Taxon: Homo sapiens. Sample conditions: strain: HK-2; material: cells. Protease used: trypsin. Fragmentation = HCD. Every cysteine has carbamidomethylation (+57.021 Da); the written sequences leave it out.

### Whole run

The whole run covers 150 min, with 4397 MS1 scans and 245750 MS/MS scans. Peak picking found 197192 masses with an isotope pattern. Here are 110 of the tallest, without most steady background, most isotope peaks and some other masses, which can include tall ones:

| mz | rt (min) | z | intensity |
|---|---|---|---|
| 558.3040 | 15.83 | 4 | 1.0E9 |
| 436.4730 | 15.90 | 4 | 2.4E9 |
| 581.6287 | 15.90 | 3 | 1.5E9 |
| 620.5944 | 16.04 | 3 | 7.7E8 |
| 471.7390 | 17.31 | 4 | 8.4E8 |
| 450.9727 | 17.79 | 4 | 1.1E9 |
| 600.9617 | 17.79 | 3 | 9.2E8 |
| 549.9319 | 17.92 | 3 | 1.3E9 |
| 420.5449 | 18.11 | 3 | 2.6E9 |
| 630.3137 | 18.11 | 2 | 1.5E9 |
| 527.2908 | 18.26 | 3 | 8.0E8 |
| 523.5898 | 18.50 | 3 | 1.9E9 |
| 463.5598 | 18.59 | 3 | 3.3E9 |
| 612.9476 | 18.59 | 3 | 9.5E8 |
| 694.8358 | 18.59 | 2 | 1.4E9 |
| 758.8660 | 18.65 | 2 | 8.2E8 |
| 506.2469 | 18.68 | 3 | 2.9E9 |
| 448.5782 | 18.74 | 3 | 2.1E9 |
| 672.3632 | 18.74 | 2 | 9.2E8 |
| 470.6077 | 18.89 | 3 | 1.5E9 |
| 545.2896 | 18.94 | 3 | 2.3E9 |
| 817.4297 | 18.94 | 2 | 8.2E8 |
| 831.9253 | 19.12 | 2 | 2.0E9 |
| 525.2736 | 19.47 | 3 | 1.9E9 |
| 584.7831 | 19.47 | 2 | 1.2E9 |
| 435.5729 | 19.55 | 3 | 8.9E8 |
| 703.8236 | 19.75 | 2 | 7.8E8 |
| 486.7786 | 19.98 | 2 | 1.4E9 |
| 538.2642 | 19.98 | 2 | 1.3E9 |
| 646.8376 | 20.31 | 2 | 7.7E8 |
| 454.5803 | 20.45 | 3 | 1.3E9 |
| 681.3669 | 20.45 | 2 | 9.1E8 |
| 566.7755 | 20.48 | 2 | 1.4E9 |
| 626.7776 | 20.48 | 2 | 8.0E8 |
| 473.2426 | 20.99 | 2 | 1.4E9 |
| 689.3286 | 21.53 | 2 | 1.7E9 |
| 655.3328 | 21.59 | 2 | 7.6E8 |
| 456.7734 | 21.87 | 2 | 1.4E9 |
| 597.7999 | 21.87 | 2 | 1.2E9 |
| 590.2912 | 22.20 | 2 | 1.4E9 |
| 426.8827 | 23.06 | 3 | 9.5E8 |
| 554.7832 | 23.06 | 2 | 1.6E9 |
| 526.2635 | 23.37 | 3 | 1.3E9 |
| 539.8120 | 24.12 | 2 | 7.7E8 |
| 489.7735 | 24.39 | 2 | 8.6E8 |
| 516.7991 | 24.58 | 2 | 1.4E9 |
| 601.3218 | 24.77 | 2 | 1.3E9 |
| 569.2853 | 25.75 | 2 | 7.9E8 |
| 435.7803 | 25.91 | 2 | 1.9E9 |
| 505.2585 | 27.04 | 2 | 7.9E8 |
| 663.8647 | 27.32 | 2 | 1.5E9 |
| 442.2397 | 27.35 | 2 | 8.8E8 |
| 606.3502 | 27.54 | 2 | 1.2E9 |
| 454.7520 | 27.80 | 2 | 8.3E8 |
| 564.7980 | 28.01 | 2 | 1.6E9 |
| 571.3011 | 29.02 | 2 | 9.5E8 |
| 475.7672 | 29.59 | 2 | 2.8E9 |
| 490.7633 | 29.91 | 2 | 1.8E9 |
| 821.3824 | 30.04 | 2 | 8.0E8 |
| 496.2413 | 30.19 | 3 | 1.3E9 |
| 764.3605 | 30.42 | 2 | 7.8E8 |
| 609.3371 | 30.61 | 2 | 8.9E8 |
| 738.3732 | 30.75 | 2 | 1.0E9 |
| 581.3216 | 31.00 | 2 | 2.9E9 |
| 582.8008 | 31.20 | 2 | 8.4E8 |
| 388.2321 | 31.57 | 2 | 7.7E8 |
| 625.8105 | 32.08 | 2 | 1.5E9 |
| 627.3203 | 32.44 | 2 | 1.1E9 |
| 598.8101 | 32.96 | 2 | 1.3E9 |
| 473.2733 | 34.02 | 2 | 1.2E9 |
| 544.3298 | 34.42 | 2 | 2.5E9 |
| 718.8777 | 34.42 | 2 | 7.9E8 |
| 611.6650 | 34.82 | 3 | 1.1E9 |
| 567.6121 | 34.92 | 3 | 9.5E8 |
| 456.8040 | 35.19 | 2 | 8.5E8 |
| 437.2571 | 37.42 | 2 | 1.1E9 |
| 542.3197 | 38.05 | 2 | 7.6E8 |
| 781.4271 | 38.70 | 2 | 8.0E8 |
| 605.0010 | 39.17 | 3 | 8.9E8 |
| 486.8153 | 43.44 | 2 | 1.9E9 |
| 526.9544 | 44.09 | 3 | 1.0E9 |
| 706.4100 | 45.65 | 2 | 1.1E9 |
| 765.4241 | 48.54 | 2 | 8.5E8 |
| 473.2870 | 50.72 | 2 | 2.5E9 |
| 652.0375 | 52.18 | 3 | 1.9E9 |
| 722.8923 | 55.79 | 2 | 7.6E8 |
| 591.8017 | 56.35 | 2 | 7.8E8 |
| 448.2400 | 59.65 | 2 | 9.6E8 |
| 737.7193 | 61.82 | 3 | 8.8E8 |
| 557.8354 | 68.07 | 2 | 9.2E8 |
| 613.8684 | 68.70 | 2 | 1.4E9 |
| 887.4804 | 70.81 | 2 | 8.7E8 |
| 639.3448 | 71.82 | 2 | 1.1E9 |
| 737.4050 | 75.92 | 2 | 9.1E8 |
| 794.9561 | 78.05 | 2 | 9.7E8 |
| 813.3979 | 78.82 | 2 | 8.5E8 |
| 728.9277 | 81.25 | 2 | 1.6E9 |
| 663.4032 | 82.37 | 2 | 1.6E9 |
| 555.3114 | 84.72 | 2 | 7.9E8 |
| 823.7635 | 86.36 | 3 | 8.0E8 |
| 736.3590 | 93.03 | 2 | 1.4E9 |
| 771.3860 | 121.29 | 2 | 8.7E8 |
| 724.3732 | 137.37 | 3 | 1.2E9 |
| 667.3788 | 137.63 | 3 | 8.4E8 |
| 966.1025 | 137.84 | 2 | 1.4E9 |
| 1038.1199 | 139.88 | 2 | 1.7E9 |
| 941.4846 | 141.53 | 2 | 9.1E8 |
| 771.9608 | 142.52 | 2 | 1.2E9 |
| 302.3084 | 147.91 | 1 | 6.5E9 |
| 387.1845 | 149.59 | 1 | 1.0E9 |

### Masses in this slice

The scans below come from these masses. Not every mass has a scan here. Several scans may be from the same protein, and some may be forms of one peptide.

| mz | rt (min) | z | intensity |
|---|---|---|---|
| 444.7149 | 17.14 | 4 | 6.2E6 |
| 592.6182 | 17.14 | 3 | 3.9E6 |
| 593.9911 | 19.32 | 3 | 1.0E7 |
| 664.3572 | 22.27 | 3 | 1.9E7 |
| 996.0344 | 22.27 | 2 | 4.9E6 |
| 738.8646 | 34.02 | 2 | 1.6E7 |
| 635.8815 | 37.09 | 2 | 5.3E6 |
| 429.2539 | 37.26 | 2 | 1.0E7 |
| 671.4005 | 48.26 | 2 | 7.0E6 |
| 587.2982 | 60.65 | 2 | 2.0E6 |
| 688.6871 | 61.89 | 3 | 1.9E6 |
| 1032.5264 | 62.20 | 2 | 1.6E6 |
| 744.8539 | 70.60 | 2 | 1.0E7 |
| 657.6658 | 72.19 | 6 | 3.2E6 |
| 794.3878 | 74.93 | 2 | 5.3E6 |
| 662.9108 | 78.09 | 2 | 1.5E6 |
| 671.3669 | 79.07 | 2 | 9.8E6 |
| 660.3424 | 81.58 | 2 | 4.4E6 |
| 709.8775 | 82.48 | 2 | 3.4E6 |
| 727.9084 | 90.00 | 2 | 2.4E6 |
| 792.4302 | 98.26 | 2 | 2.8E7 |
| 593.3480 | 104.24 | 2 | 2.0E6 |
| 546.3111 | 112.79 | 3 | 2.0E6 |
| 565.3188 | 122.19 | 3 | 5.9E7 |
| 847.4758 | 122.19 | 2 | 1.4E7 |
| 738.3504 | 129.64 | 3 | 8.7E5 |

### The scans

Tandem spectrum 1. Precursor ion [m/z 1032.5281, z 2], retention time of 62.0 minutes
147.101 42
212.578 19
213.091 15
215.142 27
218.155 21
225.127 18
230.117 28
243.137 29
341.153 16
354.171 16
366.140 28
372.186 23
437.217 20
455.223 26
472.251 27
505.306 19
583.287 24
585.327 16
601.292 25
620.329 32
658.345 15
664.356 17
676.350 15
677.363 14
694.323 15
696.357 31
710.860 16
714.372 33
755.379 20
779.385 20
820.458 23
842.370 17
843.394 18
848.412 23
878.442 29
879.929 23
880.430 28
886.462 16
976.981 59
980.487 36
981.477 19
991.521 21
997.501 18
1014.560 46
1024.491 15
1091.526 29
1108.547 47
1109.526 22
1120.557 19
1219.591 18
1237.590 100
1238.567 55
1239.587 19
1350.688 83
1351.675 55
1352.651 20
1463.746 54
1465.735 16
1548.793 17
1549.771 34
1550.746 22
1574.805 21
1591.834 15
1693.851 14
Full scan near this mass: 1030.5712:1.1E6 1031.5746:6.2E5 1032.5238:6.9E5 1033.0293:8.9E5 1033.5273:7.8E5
ID: ELETQLLEQCTVDTSVAK
Confidence: very likely
Protein: Actin-related protein 10 (ACTR10, Q9NZ32)
Interpreted peaks:
y2 218.16
y5 505.31
y6 620.33
y8 820.46
y9 980.49
y10 1108.55
y11 1237.59
y12 1350.69
y14 1591.83
b2 243.14
b3 372.19
b5 601.29
b6 714.37
y10-NH3 1091.53
y11-H2O 1219.59
y14-NH3 1574.81
b2-H2O 225.13
b3-H2O 354.17
b4-H2O 455.22
b5-H2O 583.29
a2 215.14

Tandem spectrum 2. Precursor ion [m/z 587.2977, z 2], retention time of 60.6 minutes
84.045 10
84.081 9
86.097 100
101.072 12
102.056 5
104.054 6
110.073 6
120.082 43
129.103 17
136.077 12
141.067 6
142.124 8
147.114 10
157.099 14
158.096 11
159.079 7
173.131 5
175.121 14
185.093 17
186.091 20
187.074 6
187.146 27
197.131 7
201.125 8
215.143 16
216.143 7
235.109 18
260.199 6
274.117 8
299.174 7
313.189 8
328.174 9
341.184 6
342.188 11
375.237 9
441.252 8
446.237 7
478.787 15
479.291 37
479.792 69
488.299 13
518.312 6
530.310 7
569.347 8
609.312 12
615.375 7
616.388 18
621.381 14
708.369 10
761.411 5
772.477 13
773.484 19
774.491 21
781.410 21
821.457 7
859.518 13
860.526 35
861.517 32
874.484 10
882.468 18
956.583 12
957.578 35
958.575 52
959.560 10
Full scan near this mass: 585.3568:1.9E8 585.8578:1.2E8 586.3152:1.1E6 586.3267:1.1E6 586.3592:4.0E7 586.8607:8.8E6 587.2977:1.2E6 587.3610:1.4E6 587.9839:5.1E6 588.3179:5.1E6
ID: GSFTCFVSIR
Confidence: likely
Protein: CD276 antigen (CD276, Q5ZPR3), if the peptide is right
Interpreted peaks:
y1 175.12
y3 375.24
y5 621.38
y6 781.41
b3-H2O 274.12
imm. L/I 86.10
imm. F 120.08

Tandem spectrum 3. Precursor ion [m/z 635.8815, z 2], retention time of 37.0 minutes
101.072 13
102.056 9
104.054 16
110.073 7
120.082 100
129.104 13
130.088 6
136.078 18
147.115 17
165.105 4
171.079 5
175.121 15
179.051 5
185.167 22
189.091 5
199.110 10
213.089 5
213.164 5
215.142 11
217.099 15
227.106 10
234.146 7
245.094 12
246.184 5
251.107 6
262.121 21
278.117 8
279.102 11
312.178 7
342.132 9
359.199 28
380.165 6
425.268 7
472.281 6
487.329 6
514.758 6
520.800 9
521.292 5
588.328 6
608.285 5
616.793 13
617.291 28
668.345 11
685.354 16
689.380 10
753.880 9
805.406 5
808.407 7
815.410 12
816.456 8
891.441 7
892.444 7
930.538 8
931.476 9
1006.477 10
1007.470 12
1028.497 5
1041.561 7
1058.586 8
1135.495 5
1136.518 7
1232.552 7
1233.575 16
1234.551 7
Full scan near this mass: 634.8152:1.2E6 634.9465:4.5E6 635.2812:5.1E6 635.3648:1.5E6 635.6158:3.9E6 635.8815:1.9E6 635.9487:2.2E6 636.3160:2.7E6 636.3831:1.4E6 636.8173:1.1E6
ID: LVQNDTLLQVK
Confidence: very likely
Protein: Histone H1.10 (H1-10, Q92522)
Interpreted peaks:
y1 147.12
y2 246.18
y4 487.33
y8 930.54
b2 213.16
y1-H2O 129.10
y1-NH3 130.09
y9-NH3 1041.56
y9-H2O++ 520.80
y9-NH3++ 521.29
a2 185.17
imm. Q 101.07

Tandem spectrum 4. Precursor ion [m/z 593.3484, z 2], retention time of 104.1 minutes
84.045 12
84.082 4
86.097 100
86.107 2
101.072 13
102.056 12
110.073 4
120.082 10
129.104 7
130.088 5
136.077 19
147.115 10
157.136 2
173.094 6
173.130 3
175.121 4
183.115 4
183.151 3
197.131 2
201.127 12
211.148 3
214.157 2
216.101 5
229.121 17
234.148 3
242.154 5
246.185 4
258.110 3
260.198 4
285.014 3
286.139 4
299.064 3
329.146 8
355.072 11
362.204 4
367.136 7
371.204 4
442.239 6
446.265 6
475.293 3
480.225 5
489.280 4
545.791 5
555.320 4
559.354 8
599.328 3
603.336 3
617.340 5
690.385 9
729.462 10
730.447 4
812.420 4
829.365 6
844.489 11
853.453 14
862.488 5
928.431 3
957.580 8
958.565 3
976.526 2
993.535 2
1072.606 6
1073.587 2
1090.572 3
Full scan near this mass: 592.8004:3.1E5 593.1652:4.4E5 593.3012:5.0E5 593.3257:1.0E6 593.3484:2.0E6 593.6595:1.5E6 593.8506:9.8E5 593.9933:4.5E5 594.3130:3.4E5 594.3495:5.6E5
ID: LDLDGIIAEVK
Confidence: near certain
Protein: Keratin, type II cytoskeletal 7 (KRT7, P08729) (or a close relative)
Interpreted peaks:
y1 147.12
y2 246.19
y4 446.27
y5 559.35
y7 729.46
y8 844.49
y9 957.58
y10 1072.61
b2 229.12
y1-H2O 129.10
y1-NH3 130.09
a2 201.13
imm. E-H2O 84.05
imm. K-NH3 84.08
imm. L/I 86.10
imm. E 102.06

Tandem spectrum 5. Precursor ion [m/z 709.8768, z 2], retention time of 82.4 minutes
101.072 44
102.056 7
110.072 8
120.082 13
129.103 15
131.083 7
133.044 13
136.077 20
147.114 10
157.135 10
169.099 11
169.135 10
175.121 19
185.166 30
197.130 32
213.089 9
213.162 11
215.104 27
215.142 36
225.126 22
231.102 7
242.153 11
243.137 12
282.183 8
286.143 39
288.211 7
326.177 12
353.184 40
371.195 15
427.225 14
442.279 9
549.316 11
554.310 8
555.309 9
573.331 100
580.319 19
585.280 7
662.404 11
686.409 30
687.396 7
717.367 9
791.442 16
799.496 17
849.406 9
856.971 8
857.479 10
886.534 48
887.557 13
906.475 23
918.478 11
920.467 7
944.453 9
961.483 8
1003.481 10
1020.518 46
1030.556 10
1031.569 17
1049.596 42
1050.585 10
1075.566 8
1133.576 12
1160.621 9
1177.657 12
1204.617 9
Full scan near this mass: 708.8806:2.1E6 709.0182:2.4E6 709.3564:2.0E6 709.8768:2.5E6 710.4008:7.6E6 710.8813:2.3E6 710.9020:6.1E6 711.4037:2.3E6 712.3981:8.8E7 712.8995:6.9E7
ID: VDALNDEINFLR
Confidence: near certain
Protein: Keratin, type II cytoskeletal 7 (KRT7, P08729) (or a close relative)
Interpreted peaks:
y1 175.12
y4 549.32
y5 662.40
y6 791.44
y7 906.48
y8 1020.52
y9 1133.58
y10 1204.62
b2 215.10
b3 286.14
y8-NH3 1003.48
imm. E 102.06
imm. F 120.08

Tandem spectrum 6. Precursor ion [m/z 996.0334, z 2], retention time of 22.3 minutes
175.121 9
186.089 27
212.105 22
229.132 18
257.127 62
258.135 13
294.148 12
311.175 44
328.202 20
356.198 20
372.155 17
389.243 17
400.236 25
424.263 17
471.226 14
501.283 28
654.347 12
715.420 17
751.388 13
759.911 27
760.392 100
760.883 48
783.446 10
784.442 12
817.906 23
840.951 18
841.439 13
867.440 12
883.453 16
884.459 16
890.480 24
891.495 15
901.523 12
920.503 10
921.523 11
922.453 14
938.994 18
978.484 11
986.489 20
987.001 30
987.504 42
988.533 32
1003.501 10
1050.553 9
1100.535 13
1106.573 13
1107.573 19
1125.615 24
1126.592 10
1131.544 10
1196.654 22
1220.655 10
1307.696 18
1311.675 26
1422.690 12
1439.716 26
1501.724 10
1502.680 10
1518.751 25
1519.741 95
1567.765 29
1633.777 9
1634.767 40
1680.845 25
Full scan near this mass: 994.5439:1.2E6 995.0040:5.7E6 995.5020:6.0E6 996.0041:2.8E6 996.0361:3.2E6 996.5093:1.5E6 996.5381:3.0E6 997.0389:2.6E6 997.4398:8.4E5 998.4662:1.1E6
ID: NPVLQQDAHSSVTITPQR
Confidence: near certain
Protein: CD276 antigen (CD276, Q5ZPR3)
Interpreted peaks:
y1 175.12
y3 400.24
y4 501.28
y6 715.42
y8 901.52
y9 988.53
y10 1125.62
y11 1196.65
y12 1311.68
y13 1439.72
y14 1567.77
y15 1680.85
y15++ 840.95
y16++ 890.48
y17++ 938.99
b2 212.11
b3 311.18
b4 424.26
b9 1003.50
y10-H2O 1107.57
y13-NH3 1422.69
b3-NH3 294.15
b9-NH3 986.49
precursor-H2O++ 987.00
precursor-NH3++ 987.50
int QQD 372.16
Likely also present: GGAAVDPDSGLEHSAHVLEK, charge 2, m/z 995.00; its peaks: b3 186.09, b4 257.13, b5 356.20, y3 389.24, b6 471.23, y7 783.45, y8 920.50

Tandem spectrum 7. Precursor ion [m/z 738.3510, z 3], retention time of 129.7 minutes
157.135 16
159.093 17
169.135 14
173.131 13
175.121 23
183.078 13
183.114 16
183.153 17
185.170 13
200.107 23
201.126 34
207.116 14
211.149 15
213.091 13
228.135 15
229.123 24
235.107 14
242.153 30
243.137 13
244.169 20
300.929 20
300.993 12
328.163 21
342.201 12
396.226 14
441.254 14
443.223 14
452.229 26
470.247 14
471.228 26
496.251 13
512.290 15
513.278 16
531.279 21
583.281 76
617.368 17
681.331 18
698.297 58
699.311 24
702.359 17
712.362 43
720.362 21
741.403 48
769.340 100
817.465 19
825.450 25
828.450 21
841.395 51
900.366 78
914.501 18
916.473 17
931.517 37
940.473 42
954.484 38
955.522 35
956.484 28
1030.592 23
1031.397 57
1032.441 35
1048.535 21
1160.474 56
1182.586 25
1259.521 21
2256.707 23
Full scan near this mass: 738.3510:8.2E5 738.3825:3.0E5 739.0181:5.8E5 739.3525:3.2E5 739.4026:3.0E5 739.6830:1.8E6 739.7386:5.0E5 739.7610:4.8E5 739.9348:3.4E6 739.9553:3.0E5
ID: AQQLAAELEVEMMADMYNR
Confidence: near certain
Protein: Mitochondrial import inner membrane translocase subunit Tim10 (TIMM10, P62072)
Interpreted peaks:
y1 175.12
y3 452.23
y5 698.30
y6 769.34
y7 900.37
y8 1031.40
y9 1160.47
y10 1259.52
b2 200.11
b3 328.16
b4 441.25
b5 512.29
b7 712.36
b8 825.45
b9 954.48
b11 1182.59
b2-NH3 183.08
int LEV 342.20

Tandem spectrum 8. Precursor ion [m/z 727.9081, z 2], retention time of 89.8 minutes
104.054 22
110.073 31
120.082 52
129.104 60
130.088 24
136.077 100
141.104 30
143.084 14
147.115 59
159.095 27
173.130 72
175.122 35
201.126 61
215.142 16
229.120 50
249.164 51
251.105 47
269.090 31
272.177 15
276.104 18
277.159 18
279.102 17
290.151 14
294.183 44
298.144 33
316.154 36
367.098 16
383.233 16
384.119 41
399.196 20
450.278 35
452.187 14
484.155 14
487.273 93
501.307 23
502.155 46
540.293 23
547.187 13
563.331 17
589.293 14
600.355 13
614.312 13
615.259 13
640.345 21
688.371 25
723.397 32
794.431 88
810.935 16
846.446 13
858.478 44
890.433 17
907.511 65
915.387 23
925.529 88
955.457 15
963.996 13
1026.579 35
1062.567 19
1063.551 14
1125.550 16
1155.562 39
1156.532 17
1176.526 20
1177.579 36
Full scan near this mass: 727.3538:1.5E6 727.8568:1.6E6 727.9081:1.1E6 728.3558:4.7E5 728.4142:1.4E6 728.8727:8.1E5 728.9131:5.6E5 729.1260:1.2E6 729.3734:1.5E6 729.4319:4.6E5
ID: LDSITPEVLPGWK
Confidence: near certain
Protein: MICOS complex subunit MIC60 (IMMT, Q16891)
Interpreted peaks:
y1 147.12
y4 487.27
y5 600.36
y8 925.53
y9 1026.58
b2 229.12
b3 316.15
y1-H2O 129.10
y1-NH3 130.09
y8-H2O 907.51
b3-H2O 298.14
a2 201.13
imm. W 159.10

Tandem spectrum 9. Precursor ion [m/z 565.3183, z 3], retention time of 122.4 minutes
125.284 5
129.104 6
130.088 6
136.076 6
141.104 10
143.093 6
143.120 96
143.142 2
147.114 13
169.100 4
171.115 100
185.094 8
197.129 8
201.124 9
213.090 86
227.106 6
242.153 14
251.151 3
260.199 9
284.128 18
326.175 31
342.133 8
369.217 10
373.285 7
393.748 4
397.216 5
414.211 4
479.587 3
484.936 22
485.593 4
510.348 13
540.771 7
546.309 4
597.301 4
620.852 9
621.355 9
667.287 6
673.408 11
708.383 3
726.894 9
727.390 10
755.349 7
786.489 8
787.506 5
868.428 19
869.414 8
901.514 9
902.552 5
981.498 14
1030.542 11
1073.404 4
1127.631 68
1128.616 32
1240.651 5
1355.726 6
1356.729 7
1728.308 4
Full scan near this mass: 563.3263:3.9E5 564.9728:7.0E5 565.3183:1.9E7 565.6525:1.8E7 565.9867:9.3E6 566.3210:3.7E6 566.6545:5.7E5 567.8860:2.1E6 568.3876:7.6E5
ID: GLAPDLPEDLYHLIK
Confidence: near certain
Protein: Small ribosomal subunit protein uS15 (RPS13, P62277)
Interpreted peaks:
y1 147.11
y2 260.20
y3 373.29
y4 510.35
y5 673.41
y6 786.49
y6++ 393.75
y7 901.51
y8 1030.54
y9 1127.63
y10++ 620.85
y11 1355.73
y12++ 726.89
y12+++ 484.94
y14+++ 546.31
b2 171.12
b3 242.15
y1-H2O 129.10
y1-NH3 130.09
a2 143.12
int AP-CO 141.10
int AP 169.10
int PD-CO 185.09
int PD 213.09
int PE 227.11
int HL 251.15
int APD 284.13
int PDL 326.18
int PED 342.13
imm. Y 136.08
y10++ iso1 621.36
y12++ iso1 727.39
y11 iso1 1356.73

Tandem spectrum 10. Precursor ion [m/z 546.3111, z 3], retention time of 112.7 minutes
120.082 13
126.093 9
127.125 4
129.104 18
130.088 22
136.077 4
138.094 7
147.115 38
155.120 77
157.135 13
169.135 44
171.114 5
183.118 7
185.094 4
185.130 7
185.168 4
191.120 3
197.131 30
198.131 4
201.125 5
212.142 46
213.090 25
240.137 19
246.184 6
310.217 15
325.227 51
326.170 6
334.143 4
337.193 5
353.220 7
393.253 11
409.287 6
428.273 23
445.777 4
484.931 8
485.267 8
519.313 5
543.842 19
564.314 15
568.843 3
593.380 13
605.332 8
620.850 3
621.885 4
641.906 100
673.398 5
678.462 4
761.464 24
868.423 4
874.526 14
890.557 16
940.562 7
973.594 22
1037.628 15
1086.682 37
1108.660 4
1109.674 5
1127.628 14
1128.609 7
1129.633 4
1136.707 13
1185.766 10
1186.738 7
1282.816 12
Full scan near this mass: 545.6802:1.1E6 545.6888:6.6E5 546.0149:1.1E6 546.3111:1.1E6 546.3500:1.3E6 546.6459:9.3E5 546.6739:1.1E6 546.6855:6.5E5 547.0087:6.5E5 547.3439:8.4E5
Against scan 9, this peptide measures about 57.02 Da lighter. The peaks in common include that scan's y1, y5, y9, y10++ and y12+++. Shifted by that mass: that scan's b3 to 185.13 (b2 here).
ID: LAPDLPEDLYHLIK
Confidence: likely
Protein: Small ribosomal subunit protein uS15 (RPS13, P62277), if the peptide is right
Interpreted peaks:
y1 147.12
y5 673.40
y9 1127.63
y9++ 564.31
y10++ 620.85
y12+++ 484.93
b2 185.13
y1-H2O 129.10
y1-NH3 130.09
a2 157.14
imm. Y 136.08
y12+++ iso1 485.27

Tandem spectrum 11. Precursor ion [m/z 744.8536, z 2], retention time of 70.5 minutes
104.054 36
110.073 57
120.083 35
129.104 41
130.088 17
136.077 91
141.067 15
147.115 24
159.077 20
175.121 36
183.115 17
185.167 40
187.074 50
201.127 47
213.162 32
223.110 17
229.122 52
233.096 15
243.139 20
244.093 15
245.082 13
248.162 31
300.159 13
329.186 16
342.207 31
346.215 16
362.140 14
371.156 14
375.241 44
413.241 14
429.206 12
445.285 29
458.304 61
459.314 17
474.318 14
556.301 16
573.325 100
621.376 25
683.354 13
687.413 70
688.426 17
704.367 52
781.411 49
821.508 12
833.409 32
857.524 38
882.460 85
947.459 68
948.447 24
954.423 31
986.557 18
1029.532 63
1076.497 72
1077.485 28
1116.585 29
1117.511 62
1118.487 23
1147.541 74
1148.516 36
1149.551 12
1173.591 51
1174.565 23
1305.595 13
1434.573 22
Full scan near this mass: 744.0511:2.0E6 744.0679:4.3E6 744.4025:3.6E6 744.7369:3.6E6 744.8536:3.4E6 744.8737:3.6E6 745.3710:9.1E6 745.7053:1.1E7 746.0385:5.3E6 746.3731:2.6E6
ID: ADEGSFTCFVSIR
Confidence: near certain
Protein: CD276 antigen (CD276, Q5ZPR3)
Interpreted peaks:
y1 175.12
y3 375.24
y5 621.38
y6 781.41
y7 882.46
y8 1029.53
y10 1173.59
b2 187.07
a2 159.08
imm. F 120.08

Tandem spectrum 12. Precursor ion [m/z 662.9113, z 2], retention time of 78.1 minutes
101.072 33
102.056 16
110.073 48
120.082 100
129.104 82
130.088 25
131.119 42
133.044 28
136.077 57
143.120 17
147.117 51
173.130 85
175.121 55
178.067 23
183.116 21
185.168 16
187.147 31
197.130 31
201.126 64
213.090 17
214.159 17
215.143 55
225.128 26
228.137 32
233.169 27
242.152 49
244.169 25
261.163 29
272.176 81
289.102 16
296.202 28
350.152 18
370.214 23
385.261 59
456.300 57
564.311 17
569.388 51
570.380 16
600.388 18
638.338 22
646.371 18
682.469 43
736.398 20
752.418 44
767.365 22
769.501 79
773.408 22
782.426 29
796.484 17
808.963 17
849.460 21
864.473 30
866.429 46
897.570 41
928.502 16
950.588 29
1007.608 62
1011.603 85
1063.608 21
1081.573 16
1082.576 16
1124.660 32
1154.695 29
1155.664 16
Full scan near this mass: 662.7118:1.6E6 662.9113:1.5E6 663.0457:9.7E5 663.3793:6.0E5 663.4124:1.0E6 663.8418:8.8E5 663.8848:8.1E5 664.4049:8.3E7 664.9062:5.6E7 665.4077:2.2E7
ID: VTINQSLLAPLR
Confidence: near certain
Protein: Keratin, type II cytoskeletal 7 (KRT7, P08729) (or a close relative)
Interpreted peaks:
y1 175.12
y3 385.26
y4 456.30
y5 569.39
y6 682.47
y7 769.50
y8 897.57
y9 1011.60
b2 201.13
b2-H2O 183.12
b3-H2O 296.20
a2 173.13
imm. Q 101.07

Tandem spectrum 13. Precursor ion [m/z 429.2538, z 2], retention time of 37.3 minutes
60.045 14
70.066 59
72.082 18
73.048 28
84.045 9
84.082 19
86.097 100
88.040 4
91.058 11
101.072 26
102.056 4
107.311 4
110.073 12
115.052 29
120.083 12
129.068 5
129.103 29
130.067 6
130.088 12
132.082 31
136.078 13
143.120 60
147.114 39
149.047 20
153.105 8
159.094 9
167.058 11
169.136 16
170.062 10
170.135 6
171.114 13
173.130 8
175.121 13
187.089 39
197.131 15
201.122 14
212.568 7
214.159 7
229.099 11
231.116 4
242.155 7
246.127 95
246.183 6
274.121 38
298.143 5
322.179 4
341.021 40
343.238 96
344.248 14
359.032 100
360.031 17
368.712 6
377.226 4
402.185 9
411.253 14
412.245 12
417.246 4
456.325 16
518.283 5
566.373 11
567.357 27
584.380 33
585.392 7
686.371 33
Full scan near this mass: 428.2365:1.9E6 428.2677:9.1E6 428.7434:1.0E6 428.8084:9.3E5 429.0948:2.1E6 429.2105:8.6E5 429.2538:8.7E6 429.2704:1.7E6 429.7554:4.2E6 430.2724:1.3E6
ID: WSQLPVK
Confidence: near certain
Protein: Ciliogenesis and planar polarity effector 1 (CPLANE1, Q9H799)
Interpreted peaks:
y1 147.11
y2 246.18
y3 343.24
y4 456.33
y5 584.38
b2 274.12
b3 402.19
y1-H2O 129.10
y1-NH3 130.09
y5-NH3 567.36
a2 246.13
int PV-CO 169.14
int PV 197.13
imm. S 60.05
imm. P 70.07
imm. V 72.08
imm. Q-NH3 84.05
imm. K-NH3 84.08
imm. L/I 86.10
imm. Q 101.07
imm. W 159.09

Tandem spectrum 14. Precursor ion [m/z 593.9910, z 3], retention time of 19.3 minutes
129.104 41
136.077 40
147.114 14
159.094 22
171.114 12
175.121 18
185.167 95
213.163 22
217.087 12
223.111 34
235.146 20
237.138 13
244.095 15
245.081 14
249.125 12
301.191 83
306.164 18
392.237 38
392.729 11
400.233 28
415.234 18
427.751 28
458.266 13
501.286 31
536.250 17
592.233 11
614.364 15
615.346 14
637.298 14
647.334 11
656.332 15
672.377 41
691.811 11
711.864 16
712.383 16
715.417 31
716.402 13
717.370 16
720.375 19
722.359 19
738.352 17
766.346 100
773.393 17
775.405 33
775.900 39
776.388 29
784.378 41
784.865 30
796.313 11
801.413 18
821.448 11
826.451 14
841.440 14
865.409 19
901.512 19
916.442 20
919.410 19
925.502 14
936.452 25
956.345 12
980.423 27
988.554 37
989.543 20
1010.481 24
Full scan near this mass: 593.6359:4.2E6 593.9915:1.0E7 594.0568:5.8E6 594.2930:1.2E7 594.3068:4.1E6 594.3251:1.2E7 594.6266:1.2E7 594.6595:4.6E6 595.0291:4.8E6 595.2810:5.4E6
Relative to scan 6, the neutral mass is about 211.10 Da lighter. Recurring here: that scan's y1, y3, y4, y6, y8 and y9. Shifted by that mass: that scan's b4 to 213.16 (b2 here).
ID: VLQQDAHSSVTITPQR
Confidence: near certain
Protein: CD276 antigen (CD276, Q5ZPR3)
Interpreted peaks:
y1 175.12
y3 400.23
y4 501.29
y5 614.36
y6 715.42
y8 901.51
y9 988.55
y12++ 656.33
y13++ 720.38
b2 213.16
y12-H2O++ 647.33
y13-NH3++ 711.86
y14-H2O++ 775.41
y14-NH3++ 775.90
a2 185.17

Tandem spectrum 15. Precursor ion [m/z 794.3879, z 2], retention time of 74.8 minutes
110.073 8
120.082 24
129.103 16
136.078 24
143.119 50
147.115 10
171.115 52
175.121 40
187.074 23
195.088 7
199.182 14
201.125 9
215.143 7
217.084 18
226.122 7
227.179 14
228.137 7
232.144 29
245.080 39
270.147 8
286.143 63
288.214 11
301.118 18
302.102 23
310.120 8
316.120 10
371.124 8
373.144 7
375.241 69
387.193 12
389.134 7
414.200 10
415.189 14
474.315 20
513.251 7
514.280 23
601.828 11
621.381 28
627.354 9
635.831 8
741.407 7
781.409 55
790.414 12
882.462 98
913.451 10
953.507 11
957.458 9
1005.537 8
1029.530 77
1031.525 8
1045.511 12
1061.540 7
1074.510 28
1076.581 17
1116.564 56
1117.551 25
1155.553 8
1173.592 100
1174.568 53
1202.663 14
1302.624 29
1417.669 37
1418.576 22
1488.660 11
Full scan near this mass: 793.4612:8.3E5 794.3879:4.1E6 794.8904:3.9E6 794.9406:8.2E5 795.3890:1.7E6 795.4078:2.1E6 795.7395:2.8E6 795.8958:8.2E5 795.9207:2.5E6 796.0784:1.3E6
Against scan 11, this peptide measures about 99.07 Da heavier. Recurring here: that scan's y1, y3, y5, y6, y7, y8 and y10. Shifted by that mass: scan 11's b2 to 286.14 (b3 here).
ID: VADEGSFTCFVSIR
Confidence: near certain
Protein: CD276 antigen (CD276, Q5ZPR3)
Interpreted peaks:
y1 175.12
y3 375.24
y4 474.32
y5 621.38
y6 781.41
y7 882.46
y8 1029.53
y9 1116.56
y10 1173.59
y11 1302.62
y12 1417.67
b2 171.12
b3 286.14
b4 415.19
y10-H2O 1155.55
a2 143.12
a4 387.19
int AD 187.07
int SI 201.13
int DE-CO 217.08
int DE 245.08
int DEG 302.10
int ADE 316.12
int DEGS 389.13
imm. F 120.08

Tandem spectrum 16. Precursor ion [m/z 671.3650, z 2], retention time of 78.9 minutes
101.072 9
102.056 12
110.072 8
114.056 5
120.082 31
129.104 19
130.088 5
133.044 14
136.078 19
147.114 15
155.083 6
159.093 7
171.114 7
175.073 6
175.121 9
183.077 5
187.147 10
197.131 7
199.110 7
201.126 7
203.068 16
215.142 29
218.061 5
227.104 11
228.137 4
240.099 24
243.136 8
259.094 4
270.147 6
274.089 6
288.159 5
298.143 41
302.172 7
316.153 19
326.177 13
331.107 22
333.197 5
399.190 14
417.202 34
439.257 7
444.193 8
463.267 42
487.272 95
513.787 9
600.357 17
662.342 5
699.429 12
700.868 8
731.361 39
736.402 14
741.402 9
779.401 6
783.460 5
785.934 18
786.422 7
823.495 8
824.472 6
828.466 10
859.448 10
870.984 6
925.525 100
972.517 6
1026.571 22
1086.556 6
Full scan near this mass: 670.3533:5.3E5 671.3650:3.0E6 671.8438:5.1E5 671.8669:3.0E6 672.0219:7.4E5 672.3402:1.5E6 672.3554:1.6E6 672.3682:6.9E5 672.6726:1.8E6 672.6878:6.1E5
Relative to scan 8, the neutral mass is about 113.09 Da lighter. Shared peaks include scan 8's y1, y4, y5, y8 and y9. Moved by the same mass: that scan's b3 to 203.07 (b2 here).
ID: DSITPEVLPGWK
Confidence: near certain
Protein: MICOS complex subunit MIC60 (IMMT, Q16891)
Interpreted peaks:
y1 147.11
y2 333.20
y4 487.27
y5 600.36
y6 699.43
y7 828.47
y8 925.53
y8++ 463.27
y9 1026.57
y9++ 513.79
b2 203.07
b3 316.15
b4 417.20
y1-H2O 129.10
y1-NH3 130.09
b3-H2O 298.14
b4-H2O 399.19
a2 175.07
a3 288.16
int PG 155.08
int TP-CO 171.11
int IT-CO 187.15
int IT-H2O 197.13
int TP 199.11
int SI 201.13
int IT 215.14
int PE 227.10
int SIT 302.17
int PEV 326.18
int PEVL 439.26
imm. E 102.06
imm. W 159.09

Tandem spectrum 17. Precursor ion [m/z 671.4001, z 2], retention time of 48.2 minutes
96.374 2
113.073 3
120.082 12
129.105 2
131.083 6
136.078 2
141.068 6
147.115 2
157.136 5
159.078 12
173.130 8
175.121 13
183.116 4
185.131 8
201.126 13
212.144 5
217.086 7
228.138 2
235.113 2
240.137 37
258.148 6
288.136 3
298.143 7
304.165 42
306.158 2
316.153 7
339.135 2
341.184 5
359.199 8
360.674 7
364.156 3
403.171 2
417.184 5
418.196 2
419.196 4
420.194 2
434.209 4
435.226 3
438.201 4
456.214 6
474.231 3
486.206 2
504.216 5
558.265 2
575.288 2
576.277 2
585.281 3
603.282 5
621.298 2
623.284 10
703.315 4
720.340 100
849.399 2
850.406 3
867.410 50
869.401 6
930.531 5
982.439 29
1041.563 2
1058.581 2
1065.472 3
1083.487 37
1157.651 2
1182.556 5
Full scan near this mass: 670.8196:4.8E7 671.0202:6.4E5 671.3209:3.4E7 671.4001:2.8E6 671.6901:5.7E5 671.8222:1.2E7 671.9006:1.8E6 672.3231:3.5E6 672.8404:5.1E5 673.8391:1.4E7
ID: ALVQNDTLLQVK
Confidence: very likely
Protein: Histone H1.10 (H1-10, Q92522)
Interpreted peaks:
y1 147.12
y8 930.53
y9 1058.58
y10 1157.65
b2 185.13
y1-H2O 129.11
y9-NH3 1041.56
a2 157.14
Likely also present: GTVTDFPGFDER, charge 2, m/z 670.82; its peaks: b2 159.08, y1 175.12, b3 258.15, y2 304.17, y5 623.28, y6 720.34, y7 867.41, y8 982.44, y9 1083.49, y10 1182.56

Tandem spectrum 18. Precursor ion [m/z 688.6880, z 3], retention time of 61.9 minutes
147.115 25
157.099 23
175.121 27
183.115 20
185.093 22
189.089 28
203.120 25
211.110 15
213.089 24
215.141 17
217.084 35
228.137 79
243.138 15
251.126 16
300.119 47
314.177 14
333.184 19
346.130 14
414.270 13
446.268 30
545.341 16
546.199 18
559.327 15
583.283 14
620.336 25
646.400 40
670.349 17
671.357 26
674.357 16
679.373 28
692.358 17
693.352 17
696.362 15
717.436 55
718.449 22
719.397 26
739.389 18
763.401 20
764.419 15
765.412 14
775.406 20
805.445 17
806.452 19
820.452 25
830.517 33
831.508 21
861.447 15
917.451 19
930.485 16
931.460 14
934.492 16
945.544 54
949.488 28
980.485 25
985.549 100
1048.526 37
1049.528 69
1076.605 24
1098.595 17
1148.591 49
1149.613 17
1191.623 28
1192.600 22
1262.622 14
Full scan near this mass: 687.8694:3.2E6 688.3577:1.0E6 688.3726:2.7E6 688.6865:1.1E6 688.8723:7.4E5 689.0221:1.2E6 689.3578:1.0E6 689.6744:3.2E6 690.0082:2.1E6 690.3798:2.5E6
The same neutral mass as scan 1, at another charge and at about the same time. Recurring here: scan 1's b2, y6, y8 and y9.
ID: ELETQLLEQCTVDTSVAK
Confidence: very likely
Protein: Actin-related protein 10 (ACTR10, Q9NZ32)
Interpreted peaks:
y1 147.12
y6 620.34
y7 719.40
y8 820.45
y9 980.49
b2 243.14
b5-H2O 583.28
b6-H2O 696.36
a2 215.14
Likely also present: SEEWADNHLPLTDAELAR, charge 3, m/z 689.67; its peaks: y1 175.12, b2 217.08, b3 346.13, y5 559.33, y6 674.36, y7 775.41, y9 985.55

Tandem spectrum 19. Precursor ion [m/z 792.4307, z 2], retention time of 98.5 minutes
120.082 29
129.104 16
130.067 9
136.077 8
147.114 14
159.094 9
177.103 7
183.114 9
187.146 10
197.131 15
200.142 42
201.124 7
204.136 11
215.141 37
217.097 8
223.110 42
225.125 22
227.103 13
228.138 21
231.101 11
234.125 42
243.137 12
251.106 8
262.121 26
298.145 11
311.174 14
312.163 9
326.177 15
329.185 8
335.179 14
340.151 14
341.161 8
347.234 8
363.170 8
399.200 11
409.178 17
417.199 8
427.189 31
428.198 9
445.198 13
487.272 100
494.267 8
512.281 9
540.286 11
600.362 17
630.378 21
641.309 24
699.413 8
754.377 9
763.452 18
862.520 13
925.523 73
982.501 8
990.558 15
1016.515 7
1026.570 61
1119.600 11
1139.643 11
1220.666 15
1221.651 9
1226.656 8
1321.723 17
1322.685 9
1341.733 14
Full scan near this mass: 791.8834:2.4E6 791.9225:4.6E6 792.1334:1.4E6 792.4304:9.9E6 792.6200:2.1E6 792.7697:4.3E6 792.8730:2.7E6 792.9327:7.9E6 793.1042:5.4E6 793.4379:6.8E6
Compared with scan 8, this peptide measures about 129.05 Da heavier. Shared peaks include scan 8's y1, y4, y5, y8 and y9. Moved by the same mass: scan 8's b3 to 445.20 (b4 here).
ID: ELDSITPEVLPGWK
Confidence: near certain
Protein: MICOS complex subunit MIC60 (IMMT, Q16891)
Interpreted peaks:
y1 147.11
y4 487.27
y5 600.36
y8 925.52
y9 1026.57
y10 1139.64
y12 1341.73
b2 243.14
b4 445.20
y1-H2O 129.10
b2-H2O 225.13
b3-H2O 340.15
b4-H2O 427.19
b6-H2O 641.31
a2 215.14
a4 417.20
int SI-H2O 183.11
int SI 201.12
int PE 227.10
int PEV 326.18
imm. W 159.09

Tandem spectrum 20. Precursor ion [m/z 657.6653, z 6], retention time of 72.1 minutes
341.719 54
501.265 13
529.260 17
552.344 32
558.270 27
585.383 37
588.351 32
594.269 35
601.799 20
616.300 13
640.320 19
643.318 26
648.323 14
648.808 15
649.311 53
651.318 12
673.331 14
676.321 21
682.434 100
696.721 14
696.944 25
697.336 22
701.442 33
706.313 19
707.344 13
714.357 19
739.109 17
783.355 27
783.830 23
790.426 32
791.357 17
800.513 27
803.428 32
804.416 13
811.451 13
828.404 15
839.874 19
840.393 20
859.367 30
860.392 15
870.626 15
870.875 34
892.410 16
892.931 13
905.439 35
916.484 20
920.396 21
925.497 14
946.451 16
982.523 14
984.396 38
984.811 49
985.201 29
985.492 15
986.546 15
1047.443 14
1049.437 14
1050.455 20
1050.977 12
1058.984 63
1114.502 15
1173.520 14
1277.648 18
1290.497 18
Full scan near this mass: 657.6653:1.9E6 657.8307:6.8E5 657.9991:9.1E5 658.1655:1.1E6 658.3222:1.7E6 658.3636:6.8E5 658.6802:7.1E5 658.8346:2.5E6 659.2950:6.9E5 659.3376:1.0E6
ID: ILFSPFFHPGNSIHTQPEVILHQNHEEDNCVQR isolated at M+1
Confidence: toss-up
Protein: Transcription factor ETV6 (ETV6, P41212), if the peptide is right
Interpreted peaks:
y5 676.32
y6 791.36
y7 920.40
y8 1049.44
y13++ 839.87
y20+++ 828.40
y18-NH3++ 1114.50

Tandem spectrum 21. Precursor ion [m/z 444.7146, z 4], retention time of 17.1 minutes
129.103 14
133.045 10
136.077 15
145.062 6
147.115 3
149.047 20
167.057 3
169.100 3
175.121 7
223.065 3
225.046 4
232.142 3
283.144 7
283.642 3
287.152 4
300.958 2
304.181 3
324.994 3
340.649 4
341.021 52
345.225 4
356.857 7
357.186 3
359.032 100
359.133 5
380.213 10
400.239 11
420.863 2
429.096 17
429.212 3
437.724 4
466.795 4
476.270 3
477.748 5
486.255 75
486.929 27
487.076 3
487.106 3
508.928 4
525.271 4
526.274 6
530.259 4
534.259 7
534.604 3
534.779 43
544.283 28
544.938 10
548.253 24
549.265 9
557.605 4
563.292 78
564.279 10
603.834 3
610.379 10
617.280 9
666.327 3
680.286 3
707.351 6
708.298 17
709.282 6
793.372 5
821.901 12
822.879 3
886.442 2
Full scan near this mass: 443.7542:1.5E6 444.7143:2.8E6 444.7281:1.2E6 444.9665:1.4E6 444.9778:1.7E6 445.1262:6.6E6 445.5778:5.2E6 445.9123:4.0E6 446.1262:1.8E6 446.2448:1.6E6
ID: FREDCPPDREELGR
Confidence: near certain
Protein: FAD-linked sulfhydryl oxidase ALR (GFER, P55789)
Interpreted peaks:
y1 175.12
y2 232.14
y3 345.23
y6++ 380.21
y7++ 437.72
y8++ 486.26
y9++ 534.78
y9+++ 356.86
b2 304.18
b4 548.25
y7-NH3++ 429.21
y8-NH3++ 477.75
y9-NH3++ 526.27
b2-NH3 287.15
imm. C(cam) 133.05

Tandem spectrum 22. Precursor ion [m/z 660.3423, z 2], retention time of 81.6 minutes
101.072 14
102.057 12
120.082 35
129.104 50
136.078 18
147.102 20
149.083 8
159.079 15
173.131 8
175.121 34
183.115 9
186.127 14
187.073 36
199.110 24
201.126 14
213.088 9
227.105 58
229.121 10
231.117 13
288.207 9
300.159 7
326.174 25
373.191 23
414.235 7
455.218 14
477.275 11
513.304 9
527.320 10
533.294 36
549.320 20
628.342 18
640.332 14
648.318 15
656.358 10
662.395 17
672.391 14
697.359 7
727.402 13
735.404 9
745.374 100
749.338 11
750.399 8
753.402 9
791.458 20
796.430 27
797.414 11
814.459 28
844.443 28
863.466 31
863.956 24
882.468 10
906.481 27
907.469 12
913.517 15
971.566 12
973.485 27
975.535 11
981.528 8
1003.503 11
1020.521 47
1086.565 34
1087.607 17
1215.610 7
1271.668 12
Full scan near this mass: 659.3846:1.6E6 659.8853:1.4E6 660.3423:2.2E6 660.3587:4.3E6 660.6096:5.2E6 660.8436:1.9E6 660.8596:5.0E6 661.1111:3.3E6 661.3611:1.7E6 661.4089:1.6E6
Against scan 5, the neutral mass is about 99.07 Da lighter. The peaks in common include scan 5's y1, y4, y5, y6, y7 and y8. Moved by the same mass: scan 5's b3 to 187.07 (b2 here).
ID: DALNDEINFLR
Confidence: near certain
Protein: Keratin, type II cytoskeletal 7 (KRT7, P08729) (or a close relative)
Interpreted peaks:
y1 175.12
y2 288.21
y4 549.32
y5 662.40
y6 791.46
y7 906.48
y8 1020.52
b2 187.07
b3 300.16
y8-NH3 1003.50
a2 159.08
imm. E 102.06
imm. F 120.08

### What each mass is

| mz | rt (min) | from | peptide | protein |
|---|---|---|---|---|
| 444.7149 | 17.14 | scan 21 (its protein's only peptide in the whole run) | FREDCPPDREELGR | GFER (rests on one peptide) |
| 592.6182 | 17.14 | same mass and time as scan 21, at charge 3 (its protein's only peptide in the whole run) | FREDCPPDREELGR | GFER (rests on one peptide) |
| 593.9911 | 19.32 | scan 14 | VLQQDAHSSVTITPQR | CD276 |
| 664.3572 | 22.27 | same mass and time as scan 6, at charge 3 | NPVLQQDAHSSVTITPQR | CD276 |
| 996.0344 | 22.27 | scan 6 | NPVLQQDAHSSVTITPQR | CD276 |
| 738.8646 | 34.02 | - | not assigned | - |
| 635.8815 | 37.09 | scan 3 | LVQNDTLLQVK | H1-10 |
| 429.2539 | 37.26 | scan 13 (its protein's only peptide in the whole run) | WSQLPVK | CPLANE1 (rests on one peptide) |
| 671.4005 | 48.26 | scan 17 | ALVQNDTLLQVK | H1-10 |
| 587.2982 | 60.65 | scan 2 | GSFTCFVSIR (uncertain) | CD276, if the peptide is right |
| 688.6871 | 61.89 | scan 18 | ELETQLLEQCTVDTSVAK | ACTR10 |
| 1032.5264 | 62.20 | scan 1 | ELETQLLEQCTVDTSVAK | ACTR10 |
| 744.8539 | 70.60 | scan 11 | ADEGSFTCFVSIR | CD276 |
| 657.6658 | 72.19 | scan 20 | ILFSPFFHPGNSIHTQPEVILHQNHEEDNCVQR isolated at M+1 (uncertain) | ETV6, if the peptide is right |
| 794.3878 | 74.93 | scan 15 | VADEGSFTCFVSIR | CD276 |
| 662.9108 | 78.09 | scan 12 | VTINQSLLAPLR | KRT7 (or a close relative) |
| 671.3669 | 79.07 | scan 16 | DSITPEVLPGWK | IMMT |
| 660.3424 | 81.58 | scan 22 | DALNDEINFLR | KRT7 (or a close relative) |
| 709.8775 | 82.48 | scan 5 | VDALNDEINFLR | KRT7 (or a close relative) |
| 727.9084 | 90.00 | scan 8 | LDSITPEVLPGWK | IMMT |
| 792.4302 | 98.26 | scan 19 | ELDSITPEVLPGWK | IMMT |
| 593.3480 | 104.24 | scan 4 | LDLDGIIAEVK | KRT7 (or a close relative) |
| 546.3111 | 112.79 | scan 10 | LAPDLPEDLYHLIK (uncertain) | RPS13, if the peptide is right |
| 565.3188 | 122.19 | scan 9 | GLAPDLPEDLYHLIK | RPS13 |
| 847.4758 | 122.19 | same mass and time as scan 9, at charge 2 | GLAPDLPEDLYHLIK | RPS13 |
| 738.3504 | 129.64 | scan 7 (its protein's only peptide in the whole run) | AQQLAAELEVEMMADMYNR | TIMM10 (rests on one peptide) |

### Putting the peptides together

- Scans 3 and 17: 2 peptides of Histone H1.10 (H1-10, Q92522). These scans cover residues 95-106 of its 213 residues.
- Scans 4, 5, 12 and 22: 4 peptides of Keratin, type II cytoskeletal 7 (KRT7, P08729). These scans cover residues 66-77, 215-226 and 255-265 of its 469 residues.
- Scans 6, 11, 14 and 15: 4 peptides of CD276 antigen (CD276, Q5ZPR3). These scans cover residues 114-127 and 224-241 of its 534 residues. Scan 2 may belong here too.
- Scans 8, 16 and 19: 3 peptides of MICOS complex subunit MIC60 (IMMT, Q16891). These scans cover residues 372-385 of its 758 residues.